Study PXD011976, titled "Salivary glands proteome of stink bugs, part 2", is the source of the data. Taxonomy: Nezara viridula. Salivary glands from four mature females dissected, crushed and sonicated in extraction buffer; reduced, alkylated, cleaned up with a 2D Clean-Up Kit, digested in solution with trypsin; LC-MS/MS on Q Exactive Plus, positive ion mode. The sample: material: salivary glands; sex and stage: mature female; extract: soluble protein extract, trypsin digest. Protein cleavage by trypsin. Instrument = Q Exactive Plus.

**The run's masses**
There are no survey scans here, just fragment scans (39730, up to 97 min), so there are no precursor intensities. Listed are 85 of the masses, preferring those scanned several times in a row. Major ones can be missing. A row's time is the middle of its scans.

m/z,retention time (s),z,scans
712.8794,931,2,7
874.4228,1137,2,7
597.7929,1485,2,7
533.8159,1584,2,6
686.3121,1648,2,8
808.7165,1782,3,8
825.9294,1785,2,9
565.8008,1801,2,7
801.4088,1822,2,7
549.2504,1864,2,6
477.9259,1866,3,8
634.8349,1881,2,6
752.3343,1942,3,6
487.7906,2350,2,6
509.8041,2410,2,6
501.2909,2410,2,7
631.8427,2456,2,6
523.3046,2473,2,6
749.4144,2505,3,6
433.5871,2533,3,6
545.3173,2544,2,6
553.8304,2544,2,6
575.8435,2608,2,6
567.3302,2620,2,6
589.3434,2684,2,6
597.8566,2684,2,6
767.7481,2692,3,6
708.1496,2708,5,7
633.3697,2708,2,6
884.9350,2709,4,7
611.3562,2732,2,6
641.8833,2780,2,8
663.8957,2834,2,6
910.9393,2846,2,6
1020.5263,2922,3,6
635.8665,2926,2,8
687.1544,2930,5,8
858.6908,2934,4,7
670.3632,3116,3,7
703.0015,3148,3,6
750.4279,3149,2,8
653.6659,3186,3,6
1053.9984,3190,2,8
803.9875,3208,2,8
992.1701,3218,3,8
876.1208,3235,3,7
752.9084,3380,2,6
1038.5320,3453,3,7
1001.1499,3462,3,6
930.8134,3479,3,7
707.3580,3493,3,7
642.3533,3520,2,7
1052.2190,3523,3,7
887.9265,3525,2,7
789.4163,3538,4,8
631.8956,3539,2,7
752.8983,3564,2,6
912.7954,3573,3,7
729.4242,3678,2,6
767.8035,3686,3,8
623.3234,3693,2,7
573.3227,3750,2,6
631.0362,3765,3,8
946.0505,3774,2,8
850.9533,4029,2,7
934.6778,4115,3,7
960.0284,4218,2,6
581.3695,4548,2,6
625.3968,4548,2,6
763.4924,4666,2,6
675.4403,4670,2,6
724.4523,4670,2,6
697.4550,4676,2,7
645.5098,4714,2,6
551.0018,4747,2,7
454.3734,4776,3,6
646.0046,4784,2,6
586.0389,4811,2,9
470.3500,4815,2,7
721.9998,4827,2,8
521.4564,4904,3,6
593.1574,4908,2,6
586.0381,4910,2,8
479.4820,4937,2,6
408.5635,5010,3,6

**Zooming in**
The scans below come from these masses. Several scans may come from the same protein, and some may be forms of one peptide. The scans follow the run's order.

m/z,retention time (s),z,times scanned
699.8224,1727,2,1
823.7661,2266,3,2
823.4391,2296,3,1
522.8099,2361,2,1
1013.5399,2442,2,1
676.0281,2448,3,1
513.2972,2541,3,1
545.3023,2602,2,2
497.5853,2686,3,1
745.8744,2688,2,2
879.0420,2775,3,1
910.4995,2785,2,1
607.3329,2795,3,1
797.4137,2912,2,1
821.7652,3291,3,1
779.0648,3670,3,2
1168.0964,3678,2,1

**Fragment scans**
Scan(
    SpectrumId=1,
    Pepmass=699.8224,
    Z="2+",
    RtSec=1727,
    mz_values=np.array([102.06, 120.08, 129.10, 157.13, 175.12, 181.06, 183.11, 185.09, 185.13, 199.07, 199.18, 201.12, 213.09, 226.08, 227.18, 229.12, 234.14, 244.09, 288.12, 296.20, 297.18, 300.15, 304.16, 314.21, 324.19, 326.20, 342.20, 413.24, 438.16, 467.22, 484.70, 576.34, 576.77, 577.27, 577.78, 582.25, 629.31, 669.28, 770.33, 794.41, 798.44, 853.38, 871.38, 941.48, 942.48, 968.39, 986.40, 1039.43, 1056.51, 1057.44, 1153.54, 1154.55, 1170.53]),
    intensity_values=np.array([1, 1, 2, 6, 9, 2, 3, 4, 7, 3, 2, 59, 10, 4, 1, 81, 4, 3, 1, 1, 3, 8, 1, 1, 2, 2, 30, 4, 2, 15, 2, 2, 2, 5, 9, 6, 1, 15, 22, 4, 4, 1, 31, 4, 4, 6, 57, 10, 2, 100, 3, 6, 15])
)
Peak identities: Imm-E at 102.06, internal IA-28 at 157.13, y1 at 175.12, internal IA at 185.13, internal LI-28 at 199.18, a2 at 201.12, internal LI at 227.18, b2 at 229.12, internal ADT at 288.12, internal IAD at 300.15, y2 at 304.16, a3 at 314.21, b3-18 at 324.19, b3 at 342.20, b4 at 413.24, y3 at 467.22, y8-18^2+ at 484.70, y10-18^2+ at 576.77, y4 at 582.25, b6 at 629.31, y5 at 669.28, y6 at 770.33, y7 at 871.38, y8-18 at 968.39, y8 at 986.40, y9-18 at 1039.43, y9 at 1057.44, y10 at 1170.53
Leading candidate: DLIADTTSDYER
Match confidence: secure, 99%
Source protein: Heat shock protein 60 (NEZAVI_LOCUS5599, A0A9P0EHF6)

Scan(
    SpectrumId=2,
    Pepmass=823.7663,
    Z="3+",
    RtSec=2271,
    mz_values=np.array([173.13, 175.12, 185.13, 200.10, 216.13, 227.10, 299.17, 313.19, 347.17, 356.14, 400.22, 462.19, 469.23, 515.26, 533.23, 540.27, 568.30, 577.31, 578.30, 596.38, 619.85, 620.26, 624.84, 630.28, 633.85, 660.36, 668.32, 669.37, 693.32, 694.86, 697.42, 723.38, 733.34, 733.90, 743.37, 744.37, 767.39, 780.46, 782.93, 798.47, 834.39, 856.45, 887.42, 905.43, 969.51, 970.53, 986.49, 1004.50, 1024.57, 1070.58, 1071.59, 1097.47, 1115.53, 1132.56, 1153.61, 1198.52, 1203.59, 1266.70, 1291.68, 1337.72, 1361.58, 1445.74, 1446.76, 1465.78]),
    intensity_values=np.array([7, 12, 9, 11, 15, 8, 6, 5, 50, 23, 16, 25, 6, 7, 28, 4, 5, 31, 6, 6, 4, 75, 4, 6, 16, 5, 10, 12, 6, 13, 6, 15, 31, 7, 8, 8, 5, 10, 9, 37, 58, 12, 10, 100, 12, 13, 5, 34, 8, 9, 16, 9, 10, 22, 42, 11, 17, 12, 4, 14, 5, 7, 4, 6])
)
Peak identities: y1 at 175.12, b2 at 185.13, internal AQ at 200.10, internal SK at 216.13, internal PE at 227.10, internal AQV at 299.17, internal SKP at 313.19, y3 at 347.17, internal PEE at 356.14, y4 at 462.19, internal PEEI at 469.23, y5 at 533.23, internal PEEIA at 540.27, b11-18^2+ at 568.30, b11^2+ at 577.31, b6 at 596.38, y6 at 620.26, b12-18^2+ at 624.84, b12^2+ at 633.85, b13-18^2+ at 660.36, internal PEEIAQ at 668.32, b13^2+ at 669.37, b7 at 697.42, y7 at 733.34, b8-18 at 780.46, b15^2+ at 782.93, b8 at 798.47, y8 at 834.39, y9-18 at 887.42, y9 at 905.43, y10-18 at 986.49, y10 at 1004.50, b10 at 1024.57, y11-17 at 1115.53, y11 at 1132.56, b11 at 1153.61, y12 at 1203.59, b12 at 1266.70, b13 at 1337.72, b14 at 1465.78
Leading candidate: ALSKPVTTPEEIAQVATISAN(+0.98)GDR
Match confidence: secure, 99%
Source protein: Heat shock protein 60 (NEZAVI_LOCUS5599, A0A9P0EHF6)

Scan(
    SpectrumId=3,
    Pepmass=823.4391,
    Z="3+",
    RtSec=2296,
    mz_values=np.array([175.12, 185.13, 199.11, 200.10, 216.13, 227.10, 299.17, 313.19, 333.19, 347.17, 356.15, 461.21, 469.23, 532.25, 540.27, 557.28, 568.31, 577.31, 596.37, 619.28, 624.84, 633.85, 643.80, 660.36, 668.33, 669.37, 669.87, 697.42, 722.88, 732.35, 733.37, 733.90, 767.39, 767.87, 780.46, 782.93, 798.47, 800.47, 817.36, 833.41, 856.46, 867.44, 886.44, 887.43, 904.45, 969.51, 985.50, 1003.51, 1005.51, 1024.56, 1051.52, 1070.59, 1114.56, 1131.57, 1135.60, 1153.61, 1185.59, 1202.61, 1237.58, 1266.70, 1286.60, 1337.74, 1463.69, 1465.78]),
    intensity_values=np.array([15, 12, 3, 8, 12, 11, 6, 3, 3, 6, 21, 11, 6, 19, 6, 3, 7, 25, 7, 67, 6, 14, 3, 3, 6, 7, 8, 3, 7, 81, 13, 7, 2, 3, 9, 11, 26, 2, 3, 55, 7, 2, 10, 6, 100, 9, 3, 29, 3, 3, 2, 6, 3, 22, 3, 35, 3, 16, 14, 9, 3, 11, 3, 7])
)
Compared with scan 2, the neutral mass is about 0.98 Da lighter. The peaks in common include scan 2's b12, b12^2+, b13, b13^2+, b14, b15^2+, y1 and y3. Shifted by that mass: that scan's y4 to 461.21, y5 to 532.25, y6 to 619.28, y8 to 833.41, y9 to 904.45.
Peak identities: y1 at 175.12, b2 at 185.13, internal TP at 199.11, internal AQ at 200.10, internal SK at 216.13, internal PE at 227.10, internal AQV at 299.17, internal SKP at 313.19, y3 at 347.17, internal PEE at 356.15, y4 at 461.21, internal PEEI at 469.23, y5 at 532.25, internal PEEIA at 540.27, y11-18^2+ at 557.28, b11-18^2+ at 568.31, b11^2+ at 577.31, b6 at 596.37, y6 at 619.28, b12-18^2+ at 624.84, b12^2+ at 633.85, b13-18^2+ at 660.36, b13^2+ at 669.37, b13^2+ isotope at 669.87, b7 at 697.42, b8-18 at 780.46, b15^2+ at 782.93, b8 at 798.47, y8 at 833.41, y17^2+ at 886.44, y9-17 at 887.43, y9 at 904.45, y10-18 at 985.50, y10 at 1003.51, b10 at 1024.56, y11 at 1131.57, b11-18 at 1135.60, b11 at 1153.61, y12-17 at 1185.59, y12 at 1202.61, b12 at 1266.70, b13 at 1337.74, b14 at 1465.78
Leading candidate: ALSKPVTTPEEIAQVATISANGDR
Match confidence: secure, 99%
Source protein: Heat shock protein 60 (NEZAVI_LOCUS5599, A0A9P0EHF6)

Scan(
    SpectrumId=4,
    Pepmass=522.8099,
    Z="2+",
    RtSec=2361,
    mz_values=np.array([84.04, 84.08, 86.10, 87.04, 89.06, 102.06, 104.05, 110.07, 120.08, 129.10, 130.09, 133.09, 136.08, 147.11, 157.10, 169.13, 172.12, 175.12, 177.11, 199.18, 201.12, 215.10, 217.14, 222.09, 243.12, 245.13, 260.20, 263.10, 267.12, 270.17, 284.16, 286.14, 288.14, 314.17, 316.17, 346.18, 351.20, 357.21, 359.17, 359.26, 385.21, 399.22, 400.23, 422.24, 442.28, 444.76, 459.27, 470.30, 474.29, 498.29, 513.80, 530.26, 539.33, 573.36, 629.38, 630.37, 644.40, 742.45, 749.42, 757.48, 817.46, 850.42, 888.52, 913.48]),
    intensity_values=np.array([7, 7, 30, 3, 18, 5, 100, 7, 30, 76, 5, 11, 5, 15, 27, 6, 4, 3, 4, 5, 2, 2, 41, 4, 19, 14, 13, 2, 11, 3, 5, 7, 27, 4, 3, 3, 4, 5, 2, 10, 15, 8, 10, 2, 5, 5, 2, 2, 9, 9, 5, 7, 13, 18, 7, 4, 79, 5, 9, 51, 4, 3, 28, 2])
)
Peak identities: Imm-K-17 at 84.08, Imm-L/I at 86.10, Imm-M at 104.05, a2 at 129.10, y1-17 at 130.09, y1 at 147.11, b2 at 157.10, internal VD at 215.10, internal ML-28 at 217.14, internal ML at 245.13, y2 at 260.20, internal AVD at 286.14, b3 at 288.14, internal VDV at 314.17, internal MLA at 316.17, y3 at 359.26, internal AVDV at 385.21, internal LAVD at 399.22, y8^2+ at 444.76, y4 at 474.29, parent-18^2+ at 513.80, y5 at 573.36, y6 at 644.40, y7 at 757.48, y8 at 888.52
Leading candidate: GVMLAVDVIK
Match confidence: secure, 99%
Source protein: Heat shock protein 60 (NEZAVI_LOCUS5599, A0A9P0EHF6)

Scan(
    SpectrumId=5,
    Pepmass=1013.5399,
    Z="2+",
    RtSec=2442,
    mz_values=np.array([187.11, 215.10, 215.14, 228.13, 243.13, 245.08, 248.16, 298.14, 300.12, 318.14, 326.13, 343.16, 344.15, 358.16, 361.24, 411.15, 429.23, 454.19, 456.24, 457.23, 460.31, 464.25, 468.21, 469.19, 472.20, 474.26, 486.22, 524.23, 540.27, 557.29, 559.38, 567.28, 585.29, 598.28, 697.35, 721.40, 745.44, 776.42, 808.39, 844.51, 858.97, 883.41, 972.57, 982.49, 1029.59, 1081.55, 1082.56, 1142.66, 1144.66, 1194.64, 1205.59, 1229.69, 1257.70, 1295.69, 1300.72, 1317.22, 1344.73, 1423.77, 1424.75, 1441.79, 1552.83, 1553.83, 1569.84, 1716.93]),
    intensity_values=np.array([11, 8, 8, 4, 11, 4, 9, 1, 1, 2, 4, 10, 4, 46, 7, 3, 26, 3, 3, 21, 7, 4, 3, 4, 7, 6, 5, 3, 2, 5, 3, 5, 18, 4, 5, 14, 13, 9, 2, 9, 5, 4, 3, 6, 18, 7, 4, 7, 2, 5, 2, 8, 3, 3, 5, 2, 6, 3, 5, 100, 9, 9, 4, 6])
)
Peak identities: internal DV-28 at 187.11, internal DV at 215.10, a2 at 215.14, internal VQ at 228.13, b2 at 243.13, internal ED at 245.08, y2 at 248.16, internal PSD at 300.12, internal EDV-18 at 326.13, internal DVQ at 343.16, internal EDV at 344.15, b3 at 358.16, y3 at 361.24, a4 at 429.23, b4 at 457.23, y4 at 460.31, internal EDVQ at 472.20, a5 at 557.29, y5 at 559.38, b5-18 at 567.28, b5 at 585.29, internal PSDLGQ at 598.28, y14^2+ at 721.40, y7 at 745.44, y15-18^2+ at 776.42, y8 at 844.51, y9 at 972.57, y10 at 1029.59, y11 at 1142.66, y12 at 1257.70, y13 at 1344.73, y14-18 at 1423.77, y14-17 at 1424.75, y14 at 1441.79, y15 at 1569.84
Leading candidate: LEDVQPSDLGQVGEVVITK
Match confidence: secure, 99%
Source protein: Heat shock protein 60 (NEZAVI_LOCUS5599, A0A9P0EHF6)

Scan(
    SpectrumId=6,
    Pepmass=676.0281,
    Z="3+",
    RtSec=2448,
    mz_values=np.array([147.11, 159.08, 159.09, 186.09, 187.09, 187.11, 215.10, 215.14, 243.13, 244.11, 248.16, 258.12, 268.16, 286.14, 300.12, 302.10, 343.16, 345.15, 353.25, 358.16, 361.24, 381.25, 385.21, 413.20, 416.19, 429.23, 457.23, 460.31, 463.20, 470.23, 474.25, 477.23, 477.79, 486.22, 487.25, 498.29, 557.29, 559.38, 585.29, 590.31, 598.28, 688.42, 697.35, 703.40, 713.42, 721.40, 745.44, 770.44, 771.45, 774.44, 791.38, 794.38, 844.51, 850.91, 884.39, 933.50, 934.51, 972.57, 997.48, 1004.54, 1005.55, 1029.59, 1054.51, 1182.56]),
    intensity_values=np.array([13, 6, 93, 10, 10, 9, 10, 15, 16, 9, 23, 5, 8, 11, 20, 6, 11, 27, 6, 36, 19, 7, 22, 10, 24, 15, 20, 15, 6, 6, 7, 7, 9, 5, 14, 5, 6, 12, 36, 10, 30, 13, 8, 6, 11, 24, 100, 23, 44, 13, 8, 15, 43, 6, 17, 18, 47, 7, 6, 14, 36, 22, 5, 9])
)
Same neutral mass as scan 5, in a different charge state and at about the same time. The peaks in common include that scan's y3, y4, y5, y7, y8, y9, y10 and y14^2+.
Peak identities: y1 at 147.11, internal GQ at 186.09, internal DV-28 at 187.11, internal DV at 215.10, a2 at 215.14, b2 at 243.13, y2 at 248.16, internal DLG at 286.14, internal PSD at 300.12, internal DVQ at 343.16, b3 at 358.16, y3 at 361.24, internal VGEV at 385.21, internal PSDL at 413.20, a4 at 429.23, b4 at 457.23, y4 at 460.31, internal PSDLG at 470.23, y9-18^2+ at 477.79, a5 at 557.29, y5 at 559.38, b5 at 585.29, internal PSDLGQ at 598.28, y6 at 688.42, y14^2+ at 721.40, y7 at 745.44, y8 at 844.51, b8 at 884.39, y9 at 972.57, b9 at 997.48, y10 at 1029.59, b10 at 1054.51, b11 at 1182.56
Leading candidate: LEDVQPSDLGQVGEVVITK
Match confidence: secure, 99%
Source protein: Heat shock protein 60 (NEZAVI_LOCUS5599, A0A9P0EHF6)
Likely interfering peptide: TGWAYGPENLIK [z=2] - b2 at 159.08, b3 at 345.15, b4 at 416.19, y6 at 713.42, y7 at 770.44, y8 at 933.50, y9 at 1004.54

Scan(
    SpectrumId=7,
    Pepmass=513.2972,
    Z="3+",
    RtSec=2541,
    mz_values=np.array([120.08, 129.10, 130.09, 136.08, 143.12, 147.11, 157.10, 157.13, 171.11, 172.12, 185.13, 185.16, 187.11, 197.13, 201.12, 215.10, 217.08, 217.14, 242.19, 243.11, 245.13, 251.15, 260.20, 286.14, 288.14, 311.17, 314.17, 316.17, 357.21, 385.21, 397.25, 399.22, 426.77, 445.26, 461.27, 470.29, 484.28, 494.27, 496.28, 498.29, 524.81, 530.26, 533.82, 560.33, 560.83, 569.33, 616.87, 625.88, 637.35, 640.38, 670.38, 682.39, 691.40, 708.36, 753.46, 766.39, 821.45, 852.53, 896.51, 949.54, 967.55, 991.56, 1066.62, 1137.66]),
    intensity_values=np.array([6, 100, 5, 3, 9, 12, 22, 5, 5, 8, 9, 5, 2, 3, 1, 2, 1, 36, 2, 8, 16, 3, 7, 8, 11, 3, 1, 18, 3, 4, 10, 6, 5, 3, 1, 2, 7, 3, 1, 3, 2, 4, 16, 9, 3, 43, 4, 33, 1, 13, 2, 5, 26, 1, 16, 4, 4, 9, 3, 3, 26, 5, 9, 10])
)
Against scan 4, this peptide measures about 493.26 Da heavier. Shared peaks include scan 4's b2, b3, y1 and y2. Moved by the same mass, divided by the ion's charge: scan 4's y3 to 852.53 (y7 here), y4 to 967.55 (y8 here), y5 to 1066.62 (y9 here), y6 to 1137.66 (y10 here), y8^2+ to 691.40 (y12^2+ here).
Peak identities: a2 at 129.10, y1-17 at 130.09, internal AV-28 at 143.12, y1 at 147.11, b2 at 157.10, internal LA-28 at 157.13, internal AV at 171.11, internal LA at 185.13, internal VD-28 at 187.11, internal VD at 215.10, internal ML-28 at 217.14, y2-18 at 242.19, internal ML at 245.13, internal HL at 251.15, y2 at 260.20, internal AVD at 286.14, b3 at 288.14, internal VDV at 314.17, internal MLA at 316.17, internal IKD at 357.21, internal AVDV at 385.21, y3 at 397.25, internal LAVD at 399.22, y7^2+ at 426.77, y12^3+ at 461.27, y8^2+ at 484.28, y4-18 at 494.27, y9-18^2+ at 524.81, y9^2+ at 533.82, y10-18^2+ at 560.33, y10^2+ at 569.33, y11-18^2+ at 616.87, y11^2+ at 625.88, y5 at 640.38, y12-18^2+ at 682.39, y12^2+ at 691.40, y6 at 753.46, y7 at 852.53, y8-18 at 949.54, y8 at 967.55, y9 at 1066.62, y10 at 1137.66
Leading candidate: GVMLAVDVIKDHLK
Match confidence: secure, 99%
Source protein: Heat shock protein 60 (NEZAVI_LOCUS5599, A0A9P0EHF6)

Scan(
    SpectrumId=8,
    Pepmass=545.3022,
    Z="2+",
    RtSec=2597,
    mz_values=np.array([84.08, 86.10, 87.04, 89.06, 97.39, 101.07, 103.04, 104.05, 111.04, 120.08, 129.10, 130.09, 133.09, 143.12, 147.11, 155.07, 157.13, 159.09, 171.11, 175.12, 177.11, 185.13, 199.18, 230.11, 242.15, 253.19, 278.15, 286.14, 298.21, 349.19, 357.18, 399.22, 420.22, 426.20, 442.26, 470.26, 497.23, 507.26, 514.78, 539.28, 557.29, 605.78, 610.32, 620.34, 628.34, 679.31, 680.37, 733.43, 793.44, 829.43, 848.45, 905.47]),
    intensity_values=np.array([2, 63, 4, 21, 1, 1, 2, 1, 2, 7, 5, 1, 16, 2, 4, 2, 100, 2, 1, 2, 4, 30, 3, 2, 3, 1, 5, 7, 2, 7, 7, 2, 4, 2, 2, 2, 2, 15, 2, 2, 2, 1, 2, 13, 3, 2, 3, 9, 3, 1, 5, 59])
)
Peak identities: Imm-K-17 at 84.08, Imm-L/I at 86.10, Imm-M at 104.05, y1-18 at 129.10, y1-17 at 130.09, internal IG-28 at 143.12, y1 at 147.11, a2 at 157.13, internal IG at 171.11, b2 at 185.13, internal SAA at 230.11, b3 at 242.15, y2 at 278.15, internal IGD at 286.14, y3 at 349.19, b4 at 357.18, internal IGDL at 399.22, y4 at 420.22, a5 at 442.26, b5 at 470.26, y5 at 507.26, y6 at 620.34, y7 at 733.43, y8 at 848.45, y9 at 905.47
Leading candidate: AIGDLISAAMK
Match confidence: secure, 99%
Source protein: Heat shock protein 60 (NEZAVI_LOCUS5599, A0A9P0EHF6)

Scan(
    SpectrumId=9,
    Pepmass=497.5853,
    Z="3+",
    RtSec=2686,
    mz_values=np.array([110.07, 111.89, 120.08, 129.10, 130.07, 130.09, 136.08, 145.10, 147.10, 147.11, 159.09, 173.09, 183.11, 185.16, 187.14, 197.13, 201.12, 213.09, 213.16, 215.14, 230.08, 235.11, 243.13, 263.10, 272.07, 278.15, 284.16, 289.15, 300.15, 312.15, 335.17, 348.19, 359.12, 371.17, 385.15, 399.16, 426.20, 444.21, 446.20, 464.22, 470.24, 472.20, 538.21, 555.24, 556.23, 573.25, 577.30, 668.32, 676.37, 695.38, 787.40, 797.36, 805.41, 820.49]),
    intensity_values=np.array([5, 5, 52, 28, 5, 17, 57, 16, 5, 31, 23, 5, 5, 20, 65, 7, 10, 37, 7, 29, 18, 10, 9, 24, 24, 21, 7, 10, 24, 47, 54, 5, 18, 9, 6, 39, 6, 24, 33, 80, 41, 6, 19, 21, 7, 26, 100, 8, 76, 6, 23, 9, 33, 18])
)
Peak identities: y1-18 at 129.10, y1-17 at 130.09, y1 at 147.11, internal VI-28 at 185.16, a2 at 187.14, b2-18 at 197.13, internal VI at 213.16, b2 at 215.14, internal ND at 230.08, internal EL at 243.13, y2 at 278.15, y5^2+ at 289.15, internal IEG at 300.15, b3-17 at 312.15, y3 at 335.17, internal NDE at 359.12, b4-18 at 426.20, b4 at 444.21, y4-18 at 446.20, y4 at 464.22, b5-18 at 555.24, b5-17 at 556.23, b5 at 573.25, y5 at 577.30, b6-18 at 668.32, y6 at 676.37, y7-18 at 787.40, b7-18 at 797.36, y7 at 805.41
Leading candidate: TLNDELEVIEGMK
Match confidence: secure, 99%
Source protein: Heat shock protein 60 (NEZAVI_LOCUS5599, A0A9P0EHF6)

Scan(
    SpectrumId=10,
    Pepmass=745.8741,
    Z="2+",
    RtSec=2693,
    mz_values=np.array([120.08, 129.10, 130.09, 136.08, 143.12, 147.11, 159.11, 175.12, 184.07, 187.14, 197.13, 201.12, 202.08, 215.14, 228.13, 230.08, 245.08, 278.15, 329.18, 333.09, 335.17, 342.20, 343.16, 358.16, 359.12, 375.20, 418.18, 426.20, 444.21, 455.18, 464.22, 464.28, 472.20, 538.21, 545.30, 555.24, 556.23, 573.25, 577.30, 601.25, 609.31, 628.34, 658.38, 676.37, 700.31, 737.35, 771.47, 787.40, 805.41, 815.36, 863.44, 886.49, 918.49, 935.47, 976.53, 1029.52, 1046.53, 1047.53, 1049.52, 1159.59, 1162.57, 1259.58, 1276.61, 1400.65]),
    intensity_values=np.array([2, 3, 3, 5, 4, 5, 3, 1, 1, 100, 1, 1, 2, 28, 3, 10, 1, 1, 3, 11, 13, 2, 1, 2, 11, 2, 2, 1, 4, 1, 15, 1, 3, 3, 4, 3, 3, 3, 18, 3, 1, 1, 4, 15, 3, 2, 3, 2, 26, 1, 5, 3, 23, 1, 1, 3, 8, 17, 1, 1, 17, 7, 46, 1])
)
Same neutral mass as scan 9, in a different charge state and at about the same time. Recurring here: that scan's b5, y1, y2, y3, y4, y5, y6 and y7.
Peak identities: y1-18 at 129.10, y1-17 at 130.09, y1 at 147.11, a2 at 187.14, b2-18 at 197.13, internal ND-28 at 202.08, b2 at 215.14, internal LN at 228.13, internal ND at 230.08, internal DE at 245.08, y2 at 278.15, b3 at 329.18, y3 at 335.17, internal LEV at 342.20, internal LND at 343.16, internal DEL at 358.16, internal NDE at 359.12, b4-18 at 426.20, b4 at 444.21, y4 at 464.22, internal LNDE at 472.20, b5-18 at 555.24, b5-17 at 556.23, b5 at 573.25, y5 at 577.30, y6 at 676.37, y7-18 at 787.40, y7 at 805.41, y8 at 918.49, y9-18 at 1029.52, y9 at 1047.53, y10 at 1162.57, y11-17 at 1259.58, y11 at 1276.61
Leading candidate: TLNDELEVIEGMK
Match confidence: secure, 99%
Source protein: Heat shock protein 60 (NEZAVI_LOCUS5599, A0A9P0EHF6)
Likely interfering peptide: C(+57.02)GDIC(+57.02)DILGLEAR [z=2] - y1 at 175.12, b3 at 333.09, y3 at 375.20, y5 at 545.30, y6 at 658.38, y7 at 771.47, y8 at 886.49, y9 at 1046.53

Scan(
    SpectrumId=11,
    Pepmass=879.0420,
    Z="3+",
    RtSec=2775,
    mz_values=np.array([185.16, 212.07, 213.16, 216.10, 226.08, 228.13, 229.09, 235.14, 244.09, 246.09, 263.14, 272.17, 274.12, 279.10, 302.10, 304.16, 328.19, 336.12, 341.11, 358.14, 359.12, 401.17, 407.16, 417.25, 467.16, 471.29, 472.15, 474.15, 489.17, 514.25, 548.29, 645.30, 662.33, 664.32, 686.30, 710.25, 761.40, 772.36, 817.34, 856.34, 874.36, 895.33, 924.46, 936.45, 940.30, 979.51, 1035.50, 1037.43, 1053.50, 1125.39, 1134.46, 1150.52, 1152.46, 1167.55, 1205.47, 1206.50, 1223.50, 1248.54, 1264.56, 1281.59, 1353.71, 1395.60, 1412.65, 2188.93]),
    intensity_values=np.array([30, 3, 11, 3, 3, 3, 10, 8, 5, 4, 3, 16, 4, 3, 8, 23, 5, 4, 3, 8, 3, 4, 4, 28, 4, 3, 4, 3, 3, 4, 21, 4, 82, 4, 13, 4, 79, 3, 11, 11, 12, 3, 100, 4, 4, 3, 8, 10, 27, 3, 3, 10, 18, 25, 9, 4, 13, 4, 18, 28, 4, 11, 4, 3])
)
Peak identities: a2 at 185.16, b2 at 213.16, internal NE-28 at 216.10, internal NE-18 at 226.08, internal NN at 229.09, internal YV-28 at 235.14, internal NE at 244.09, internal MN at 246.09, internal YV at 263.14, internal YD at 279.10, internal DGE at 302.10, y2 at 304.16, b3 at 328.19, internal GYD at 336.12, internal NNE at 358.14, internal DGEG at 359.12, internal NEY at 407.16, y3 at 417.25, internal DMGY at 467.16, internal MNNE at 489.17, b5 at 514.25, y4 at 548.29, y5-17 at 645.30, y5 at 662.33, b7 at 686.30, y6 at 761.40, b8 at 817.34, b9-18 at 856.34, b9 at 874.36, y7 at 924.46, y8-18 at 1035.50, b10 at 1037.43, y8 at 1053.50, y9-17 at 1150.52, b11 at 1152.46, y9 at 1167.55, b12-18 at 1205.47, b12 at 1223.50, y10-17 at 1264.56, y10 at 1281.59, y11-17 at 1395.60
Leading candidate: VLDGEGDMGYDAMNNEYVNMIER
Match confidence: secure, 99%
Source protein: Heat shock protein 60 (NEZAVI_LOCUS5599, A0A9P0EHF6)

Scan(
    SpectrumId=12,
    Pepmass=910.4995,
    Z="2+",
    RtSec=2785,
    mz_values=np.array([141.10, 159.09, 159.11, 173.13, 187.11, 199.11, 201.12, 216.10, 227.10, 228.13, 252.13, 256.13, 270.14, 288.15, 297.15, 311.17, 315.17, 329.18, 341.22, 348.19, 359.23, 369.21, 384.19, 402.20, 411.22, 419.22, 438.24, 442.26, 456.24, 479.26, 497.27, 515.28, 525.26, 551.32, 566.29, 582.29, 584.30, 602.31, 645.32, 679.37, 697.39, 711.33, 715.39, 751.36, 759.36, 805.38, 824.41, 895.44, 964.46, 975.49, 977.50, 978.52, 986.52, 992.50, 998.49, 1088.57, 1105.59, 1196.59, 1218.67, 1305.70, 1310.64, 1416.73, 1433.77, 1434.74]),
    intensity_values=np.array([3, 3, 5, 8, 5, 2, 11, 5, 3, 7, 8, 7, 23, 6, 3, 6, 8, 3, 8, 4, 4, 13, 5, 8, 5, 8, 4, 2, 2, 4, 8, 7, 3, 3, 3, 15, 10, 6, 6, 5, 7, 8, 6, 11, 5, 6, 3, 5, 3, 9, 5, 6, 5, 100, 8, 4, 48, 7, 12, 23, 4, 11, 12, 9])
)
Peak identities: internal SV-28 at 159.11, a2 at 173.13, internal SV at 187.11, b2 at 201.12, internal QS at 216.10, internal VQ at 228.13, b3-18 at 270.14, b3 at 288.15, internal SVQ-18 at 297.15, internal QSI-18 at 311.17, internal SVQ at 315.17, internal QSI at 329.18, y3 at 348.19, b4-18 at 369.21, y4-17 at 402.20, internal PALE at 411.22, y4 at 419.22, internal QSII at 442.26, b5-18 at 497.27, b5 at 515.28, y5 at 582.29, b6-18 at 584.30, b6 at 602.31, internal PALEYA at 645.32, b7-18 at 697.39, y6 at 711.33, b7 at 715.39, y7 at 824.41, y8 at 895.44, y9 at 992.50, y10 at 1105.59, y11 at 1218.67, y12 at 1305.70, y13-17 at 1416.73, y13 at 1433.77
Leading candidate: ISSVQSIIPALEYANSK
Match confidence: probable, 90%
Source protein: Heat shock protein 60 (NEZAVI_LOCUS5599, A0A9P0EHF6)

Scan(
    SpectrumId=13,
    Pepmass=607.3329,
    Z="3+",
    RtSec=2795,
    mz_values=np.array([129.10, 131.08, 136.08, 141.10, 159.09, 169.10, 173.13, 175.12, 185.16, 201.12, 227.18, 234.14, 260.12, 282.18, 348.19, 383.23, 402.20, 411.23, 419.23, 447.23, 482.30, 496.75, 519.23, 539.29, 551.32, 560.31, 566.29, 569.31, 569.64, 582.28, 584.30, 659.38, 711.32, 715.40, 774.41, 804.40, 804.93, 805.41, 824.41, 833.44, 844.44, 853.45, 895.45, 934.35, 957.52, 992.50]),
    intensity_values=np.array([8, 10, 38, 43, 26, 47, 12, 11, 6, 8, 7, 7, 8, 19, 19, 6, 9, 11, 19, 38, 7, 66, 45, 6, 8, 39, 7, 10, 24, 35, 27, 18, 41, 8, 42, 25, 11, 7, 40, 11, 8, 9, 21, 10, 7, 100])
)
The same neutral mass as scan 12, in a different charge state and at about the same time. The peaks in common include that scan's b7, y3, y4, y5, y6, y7, y8 and y9.
Peak identities: y1-18 at 129.10, Imm-Y at 136.08, internal PA-28 at 141.10, internal PA at 169.10, a2 at 173.13, b2 at 201.12, internal II at 227.18, y2 at 234.14, internal IPA at 282.18, y3 at 348.19, y4-17 at 402.20, internal PALE at 411.23, y4 at 419.23, y9^2+ at 496.75, y5 at 582.28, b6-18 at 584.30, y6 at 711.32, b7 at 715.40, y7 at 824.41, y8 at 895.45, y9 at 992.50
Leading candidate: ISSVQSIIPALEYANSK
Match confidence: secure, 99%
Source protein: Heat shock protein 60 (NEZAVI_LOCUS5599, A0A9P0EHF6)

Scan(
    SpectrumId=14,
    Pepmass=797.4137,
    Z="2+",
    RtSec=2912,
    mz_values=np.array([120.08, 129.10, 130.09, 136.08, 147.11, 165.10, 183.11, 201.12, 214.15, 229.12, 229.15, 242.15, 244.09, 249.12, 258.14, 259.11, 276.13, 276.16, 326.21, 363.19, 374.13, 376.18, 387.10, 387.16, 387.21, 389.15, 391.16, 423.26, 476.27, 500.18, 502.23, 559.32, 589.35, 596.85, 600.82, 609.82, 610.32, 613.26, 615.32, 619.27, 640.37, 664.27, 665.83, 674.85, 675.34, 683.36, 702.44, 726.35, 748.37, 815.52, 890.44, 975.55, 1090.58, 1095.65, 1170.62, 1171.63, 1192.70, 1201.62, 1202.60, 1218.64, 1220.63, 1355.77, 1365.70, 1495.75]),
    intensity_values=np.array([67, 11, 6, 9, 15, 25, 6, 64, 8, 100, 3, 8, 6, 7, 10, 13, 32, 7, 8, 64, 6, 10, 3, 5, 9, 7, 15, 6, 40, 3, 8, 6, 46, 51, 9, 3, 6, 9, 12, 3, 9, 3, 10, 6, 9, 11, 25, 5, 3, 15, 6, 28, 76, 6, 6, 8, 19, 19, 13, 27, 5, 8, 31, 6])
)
Peak identities: Imm-F at 120.08, y1-18 at 129.10, y1-17 at 130.09, y1 at 147.11, a2 at 201.12, b2 at 229.12, internal QD at 244.09, y2-18 at 258.14, internal FQ at 276.13, y2 at 276.16, y3 at 363.19, b3 at 376.18, internal C(+57.02)LL at 387.21, internal DC(+57.02)L at 389.15, internal FQD at 391.16, y4 at 476.27, internal DC(+57.02)LL at 502.23, y5 at 589.35, y10-18^2+ at 600.82, y10^2+ at 609.82, b5 at 619.27, y11-17^2+ at 674.85, y11-17^2+ isotope at 675.34, y11^2+ at 683.36, y6 at 702.44, y7 at 815.52, y8 at 975.55, y9 at 1090.58, y10-17 at 1201.62, y10 at 1218.64, y11 at 1365.70
Leading candidate: VEFQDC(+57.02)LLLLSEK
Match confidence: secure, 99%
Source protein: Heat shock protein 60 (NEZAVI_LOCUS5599, A0A9P0EHF6)

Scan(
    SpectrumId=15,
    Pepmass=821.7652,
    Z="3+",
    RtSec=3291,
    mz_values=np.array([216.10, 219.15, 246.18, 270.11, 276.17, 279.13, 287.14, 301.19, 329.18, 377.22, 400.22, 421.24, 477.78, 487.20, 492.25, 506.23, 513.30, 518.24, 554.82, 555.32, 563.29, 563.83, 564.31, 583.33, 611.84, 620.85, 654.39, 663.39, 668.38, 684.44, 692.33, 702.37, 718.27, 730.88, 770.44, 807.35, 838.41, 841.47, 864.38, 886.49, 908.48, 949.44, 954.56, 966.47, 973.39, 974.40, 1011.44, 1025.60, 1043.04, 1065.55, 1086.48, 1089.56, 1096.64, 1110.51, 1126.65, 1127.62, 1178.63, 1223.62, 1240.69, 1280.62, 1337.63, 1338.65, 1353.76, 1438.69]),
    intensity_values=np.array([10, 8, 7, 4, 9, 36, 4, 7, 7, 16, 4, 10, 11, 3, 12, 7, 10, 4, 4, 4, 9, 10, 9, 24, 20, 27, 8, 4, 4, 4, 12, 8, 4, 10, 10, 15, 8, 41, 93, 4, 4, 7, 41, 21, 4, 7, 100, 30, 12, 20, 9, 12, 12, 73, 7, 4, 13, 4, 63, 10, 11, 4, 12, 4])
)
Peak identities: internal TGG at 216.10, y2 at 246.18, internal ATGG at 287.14, b3 at 301.19, b6^2+ at 329.18, y3 at 377.22, b8^2+ at 421.24, b9^2+ at 477.78, y4 at 492.25, y9^2+ at 506.23, b10^2+ at 513.30, b11-18^2+ at 554.82, b11-17^2+ at 555.32, y5 at 563.29, b11^2+ at 563.83, b12-18^2+ at 583.33, b13-18^2+ at 611.84, b13^2+ at 620.85, b14-18^2+ at 668.38, y6 at 692.33, b7 at 770.44, y7 at 807.35, b8 at 841.47, y8 at 864.38, b18^2+ at 886.49, b9 at 954.56, y9 at 1011.44, b10 at 1025.60, y10 at 1110.51, b11 at 1126.65, b13 at 1240.69, y12 at 1280.62, b14 at 1353.76, y14 at 1438.69
Leading candidate: KATLQDIAIATGGIVFGDEADMVK
Match confidence: secure, 99%
Source protein: Heat shock protein 60 (NEZAVI_LOCUS5599, A0A9P0EHF6)

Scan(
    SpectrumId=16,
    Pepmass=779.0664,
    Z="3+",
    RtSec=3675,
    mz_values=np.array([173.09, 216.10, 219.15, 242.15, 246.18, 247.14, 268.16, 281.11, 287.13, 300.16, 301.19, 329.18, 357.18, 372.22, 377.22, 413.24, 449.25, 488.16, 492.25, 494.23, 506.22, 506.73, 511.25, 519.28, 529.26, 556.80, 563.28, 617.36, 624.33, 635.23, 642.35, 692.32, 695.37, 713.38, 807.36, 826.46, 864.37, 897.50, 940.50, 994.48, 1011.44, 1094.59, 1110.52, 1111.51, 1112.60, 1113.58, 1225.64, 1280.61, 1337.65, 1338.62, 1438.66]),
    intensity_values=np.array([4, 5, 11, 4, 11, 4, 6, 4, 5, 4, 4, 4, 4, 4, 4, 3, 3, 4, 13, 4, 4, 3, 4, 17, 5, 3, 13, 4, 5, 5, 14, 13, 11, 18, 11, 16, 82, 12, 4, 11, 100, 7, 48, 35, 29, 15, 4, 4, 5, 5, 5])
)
Relative to scan 15, this peptide measures about 128.10 Da lighter. The peaks in common include that scan's y6, y7, y8, y9, y9^2+, y10, y12 and y14. Shifted by that mass: that scan's b3 to 173.09 (b2 here), b7 to 642.35 (b6 here), b8 to 713.38 (b7 here), b9 to 826.46 (b8 here), b10 to 897.50 (b9 here).
Peak identities: b2 at 173.09, internal TGG at 216.10, internal VF-28 at 219.15, internal LQ at 242.15, y2 at 246.18, internal VF at 247.14, b3-18 at 268.16, internal ATGG at 287.13, internal DIA at 300.16, internal TGGI at 329.18, internal LQD at 357.18, y3 at 377.22, internal DIAI at 413.24, y4 at 492.25, y9^2+ at 506.22, b5-18 at 511.25, b5 at 529.26, y5 at 563.28, b6-18 at 624.33, b6 at 642.35, y6 at 692.32, b7-18 at 695.37, b7 at 713.38, y7 at 807.36, b8 at 826.46, y8 at 864.37, b9 at 897.50, y9 at 1011.44, b12-18 at 1094.59, y10 at 1110.52, b12 at 1112.60, y12 at 1280.61, y13 at 1337.65, y14 at 1438.66
Leading candidate: ATLQDIAIATGGIVFGDEADMVK
Match confidence: secure, 99%
Source protein: Heat shock protein 60 (NEZAVI_LOCUS5599, A0A9P0EHF6)

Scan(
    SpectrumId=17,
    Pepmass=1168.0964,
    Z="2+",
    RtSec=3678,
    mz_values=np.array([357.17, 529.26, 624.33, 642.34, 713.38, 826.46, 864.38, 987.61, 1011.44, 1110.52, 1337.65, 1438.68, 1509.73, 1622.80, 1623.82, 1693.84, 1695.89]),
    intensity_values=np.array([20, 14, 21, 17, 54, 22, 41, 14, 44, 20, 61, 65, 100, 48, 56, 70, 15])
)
The same neutral mass as scan 16, in a different charge state and at about the same time. The peaks in common include that scan's b6, b7, b8, y8, y9, y10, y13 and y14.
Peak identities: internal LQD at 357.17, b5 at 529.26, b6-18 at 624.33, b6 at 642.34, b7 at 713.38, b8 at 826.46, y8 at 864.38, y9 at 1011.44, y10 at 1110.52, y13 at 1337.65, y14 at 1438.68, y15 at 1509.73, y16 at 1622.80, y16 isotope at 1623.82, y17 at 1693.84
Leading candidate: ATLQDIAIATGGIVFGDEADMVK
Match confidence: probable, 90%
Source protein: Heat shock protein 60 (NEZAVI_LOCUS5599, A0A9P0EHF6)

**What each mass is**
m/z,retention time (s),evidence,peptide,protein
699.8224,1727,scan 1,DLIADTTSDYER,Heat shock protein 60 (A0A9P0EHF6)
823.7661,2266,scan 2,ALSKPVTTPEEIAQVATISAN(+0.98)GDR,Heat shock protein 60 (A0A9P0EHF6)
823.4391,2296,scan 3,ALSKPVTTPEEIAQVATISANGDR,Heat shock protein 60 (A0A9P0EHF6)
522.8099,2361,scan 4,GVMLAVDVIK,Heat shock protein 60 (A0A9P0EHF6)
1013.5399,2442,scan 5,LEDVQPSDLGQVGEVVITK,Heat shock protein 60 (A0A9P0EHF6)
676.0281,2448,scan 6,LEDVQPSDLGQVGEVVITK,Heat shock protein 60 (A0A9P0EHF6)
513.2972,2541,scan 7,GVMLAVDVIKDHLK,Heat shock protein 60 (A0A9P0EHF6)
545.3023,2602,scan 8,AIGDLISAAMK,Heat shock protein 60 (A0A9P0EHF6)
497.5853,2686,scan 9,TLNDELEVIEGMK,Heat shock protein 60 (A0A9P0EHF6)
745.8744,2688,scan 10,TLNDELEVIEGMK,Heat shock protein 60 (A0A9P0EHF6)
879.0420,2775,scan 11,VLDGEGDMGYDAMNNEYVNMIER,Heat shock protein 60 (A0A9P0EHF6)
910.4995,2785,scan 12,ISSVQSIIPALEYANSK,Heat shock protein 60 (A0A9P0EHF6)
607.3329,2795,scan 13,ISSVQSIIPALEYANSK,Heat shock protein 60 (A0A9P0EHF6)
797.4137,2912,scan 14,VEFQDC(+57.02)LLLLSEK,Heat shock protein 60 (A0A9P0EHF6)
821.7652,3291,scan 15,KATLQDIAIATGGIVFGDEADMVK,Heat shock protein 60 (A0A9P0EHF6)
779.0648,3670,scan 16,ATLQDIAIATGGIVFGDEADMVK,Heat shock protein 60 (A0A9P0EHF6)
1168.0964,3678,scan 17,ATLQDIAIATGGIVFGDEADMVK,Heat shock protein 60 (A0A9P0EHF6)

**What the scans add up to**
- Scans 1, 2, 3, 4, 5, 6, 7, 8, 9, 10, 11, 12, 13, 14, 15, 16 and 17: 12 peptides of Heat shock protein 60 (NEZAVI_LOCUS5599, A0A9P0EHF6). These scans cover residues 139-187, 202-214, 233-245, 247-263, 306-348, 372-383 and 490-512 of its 573 residues.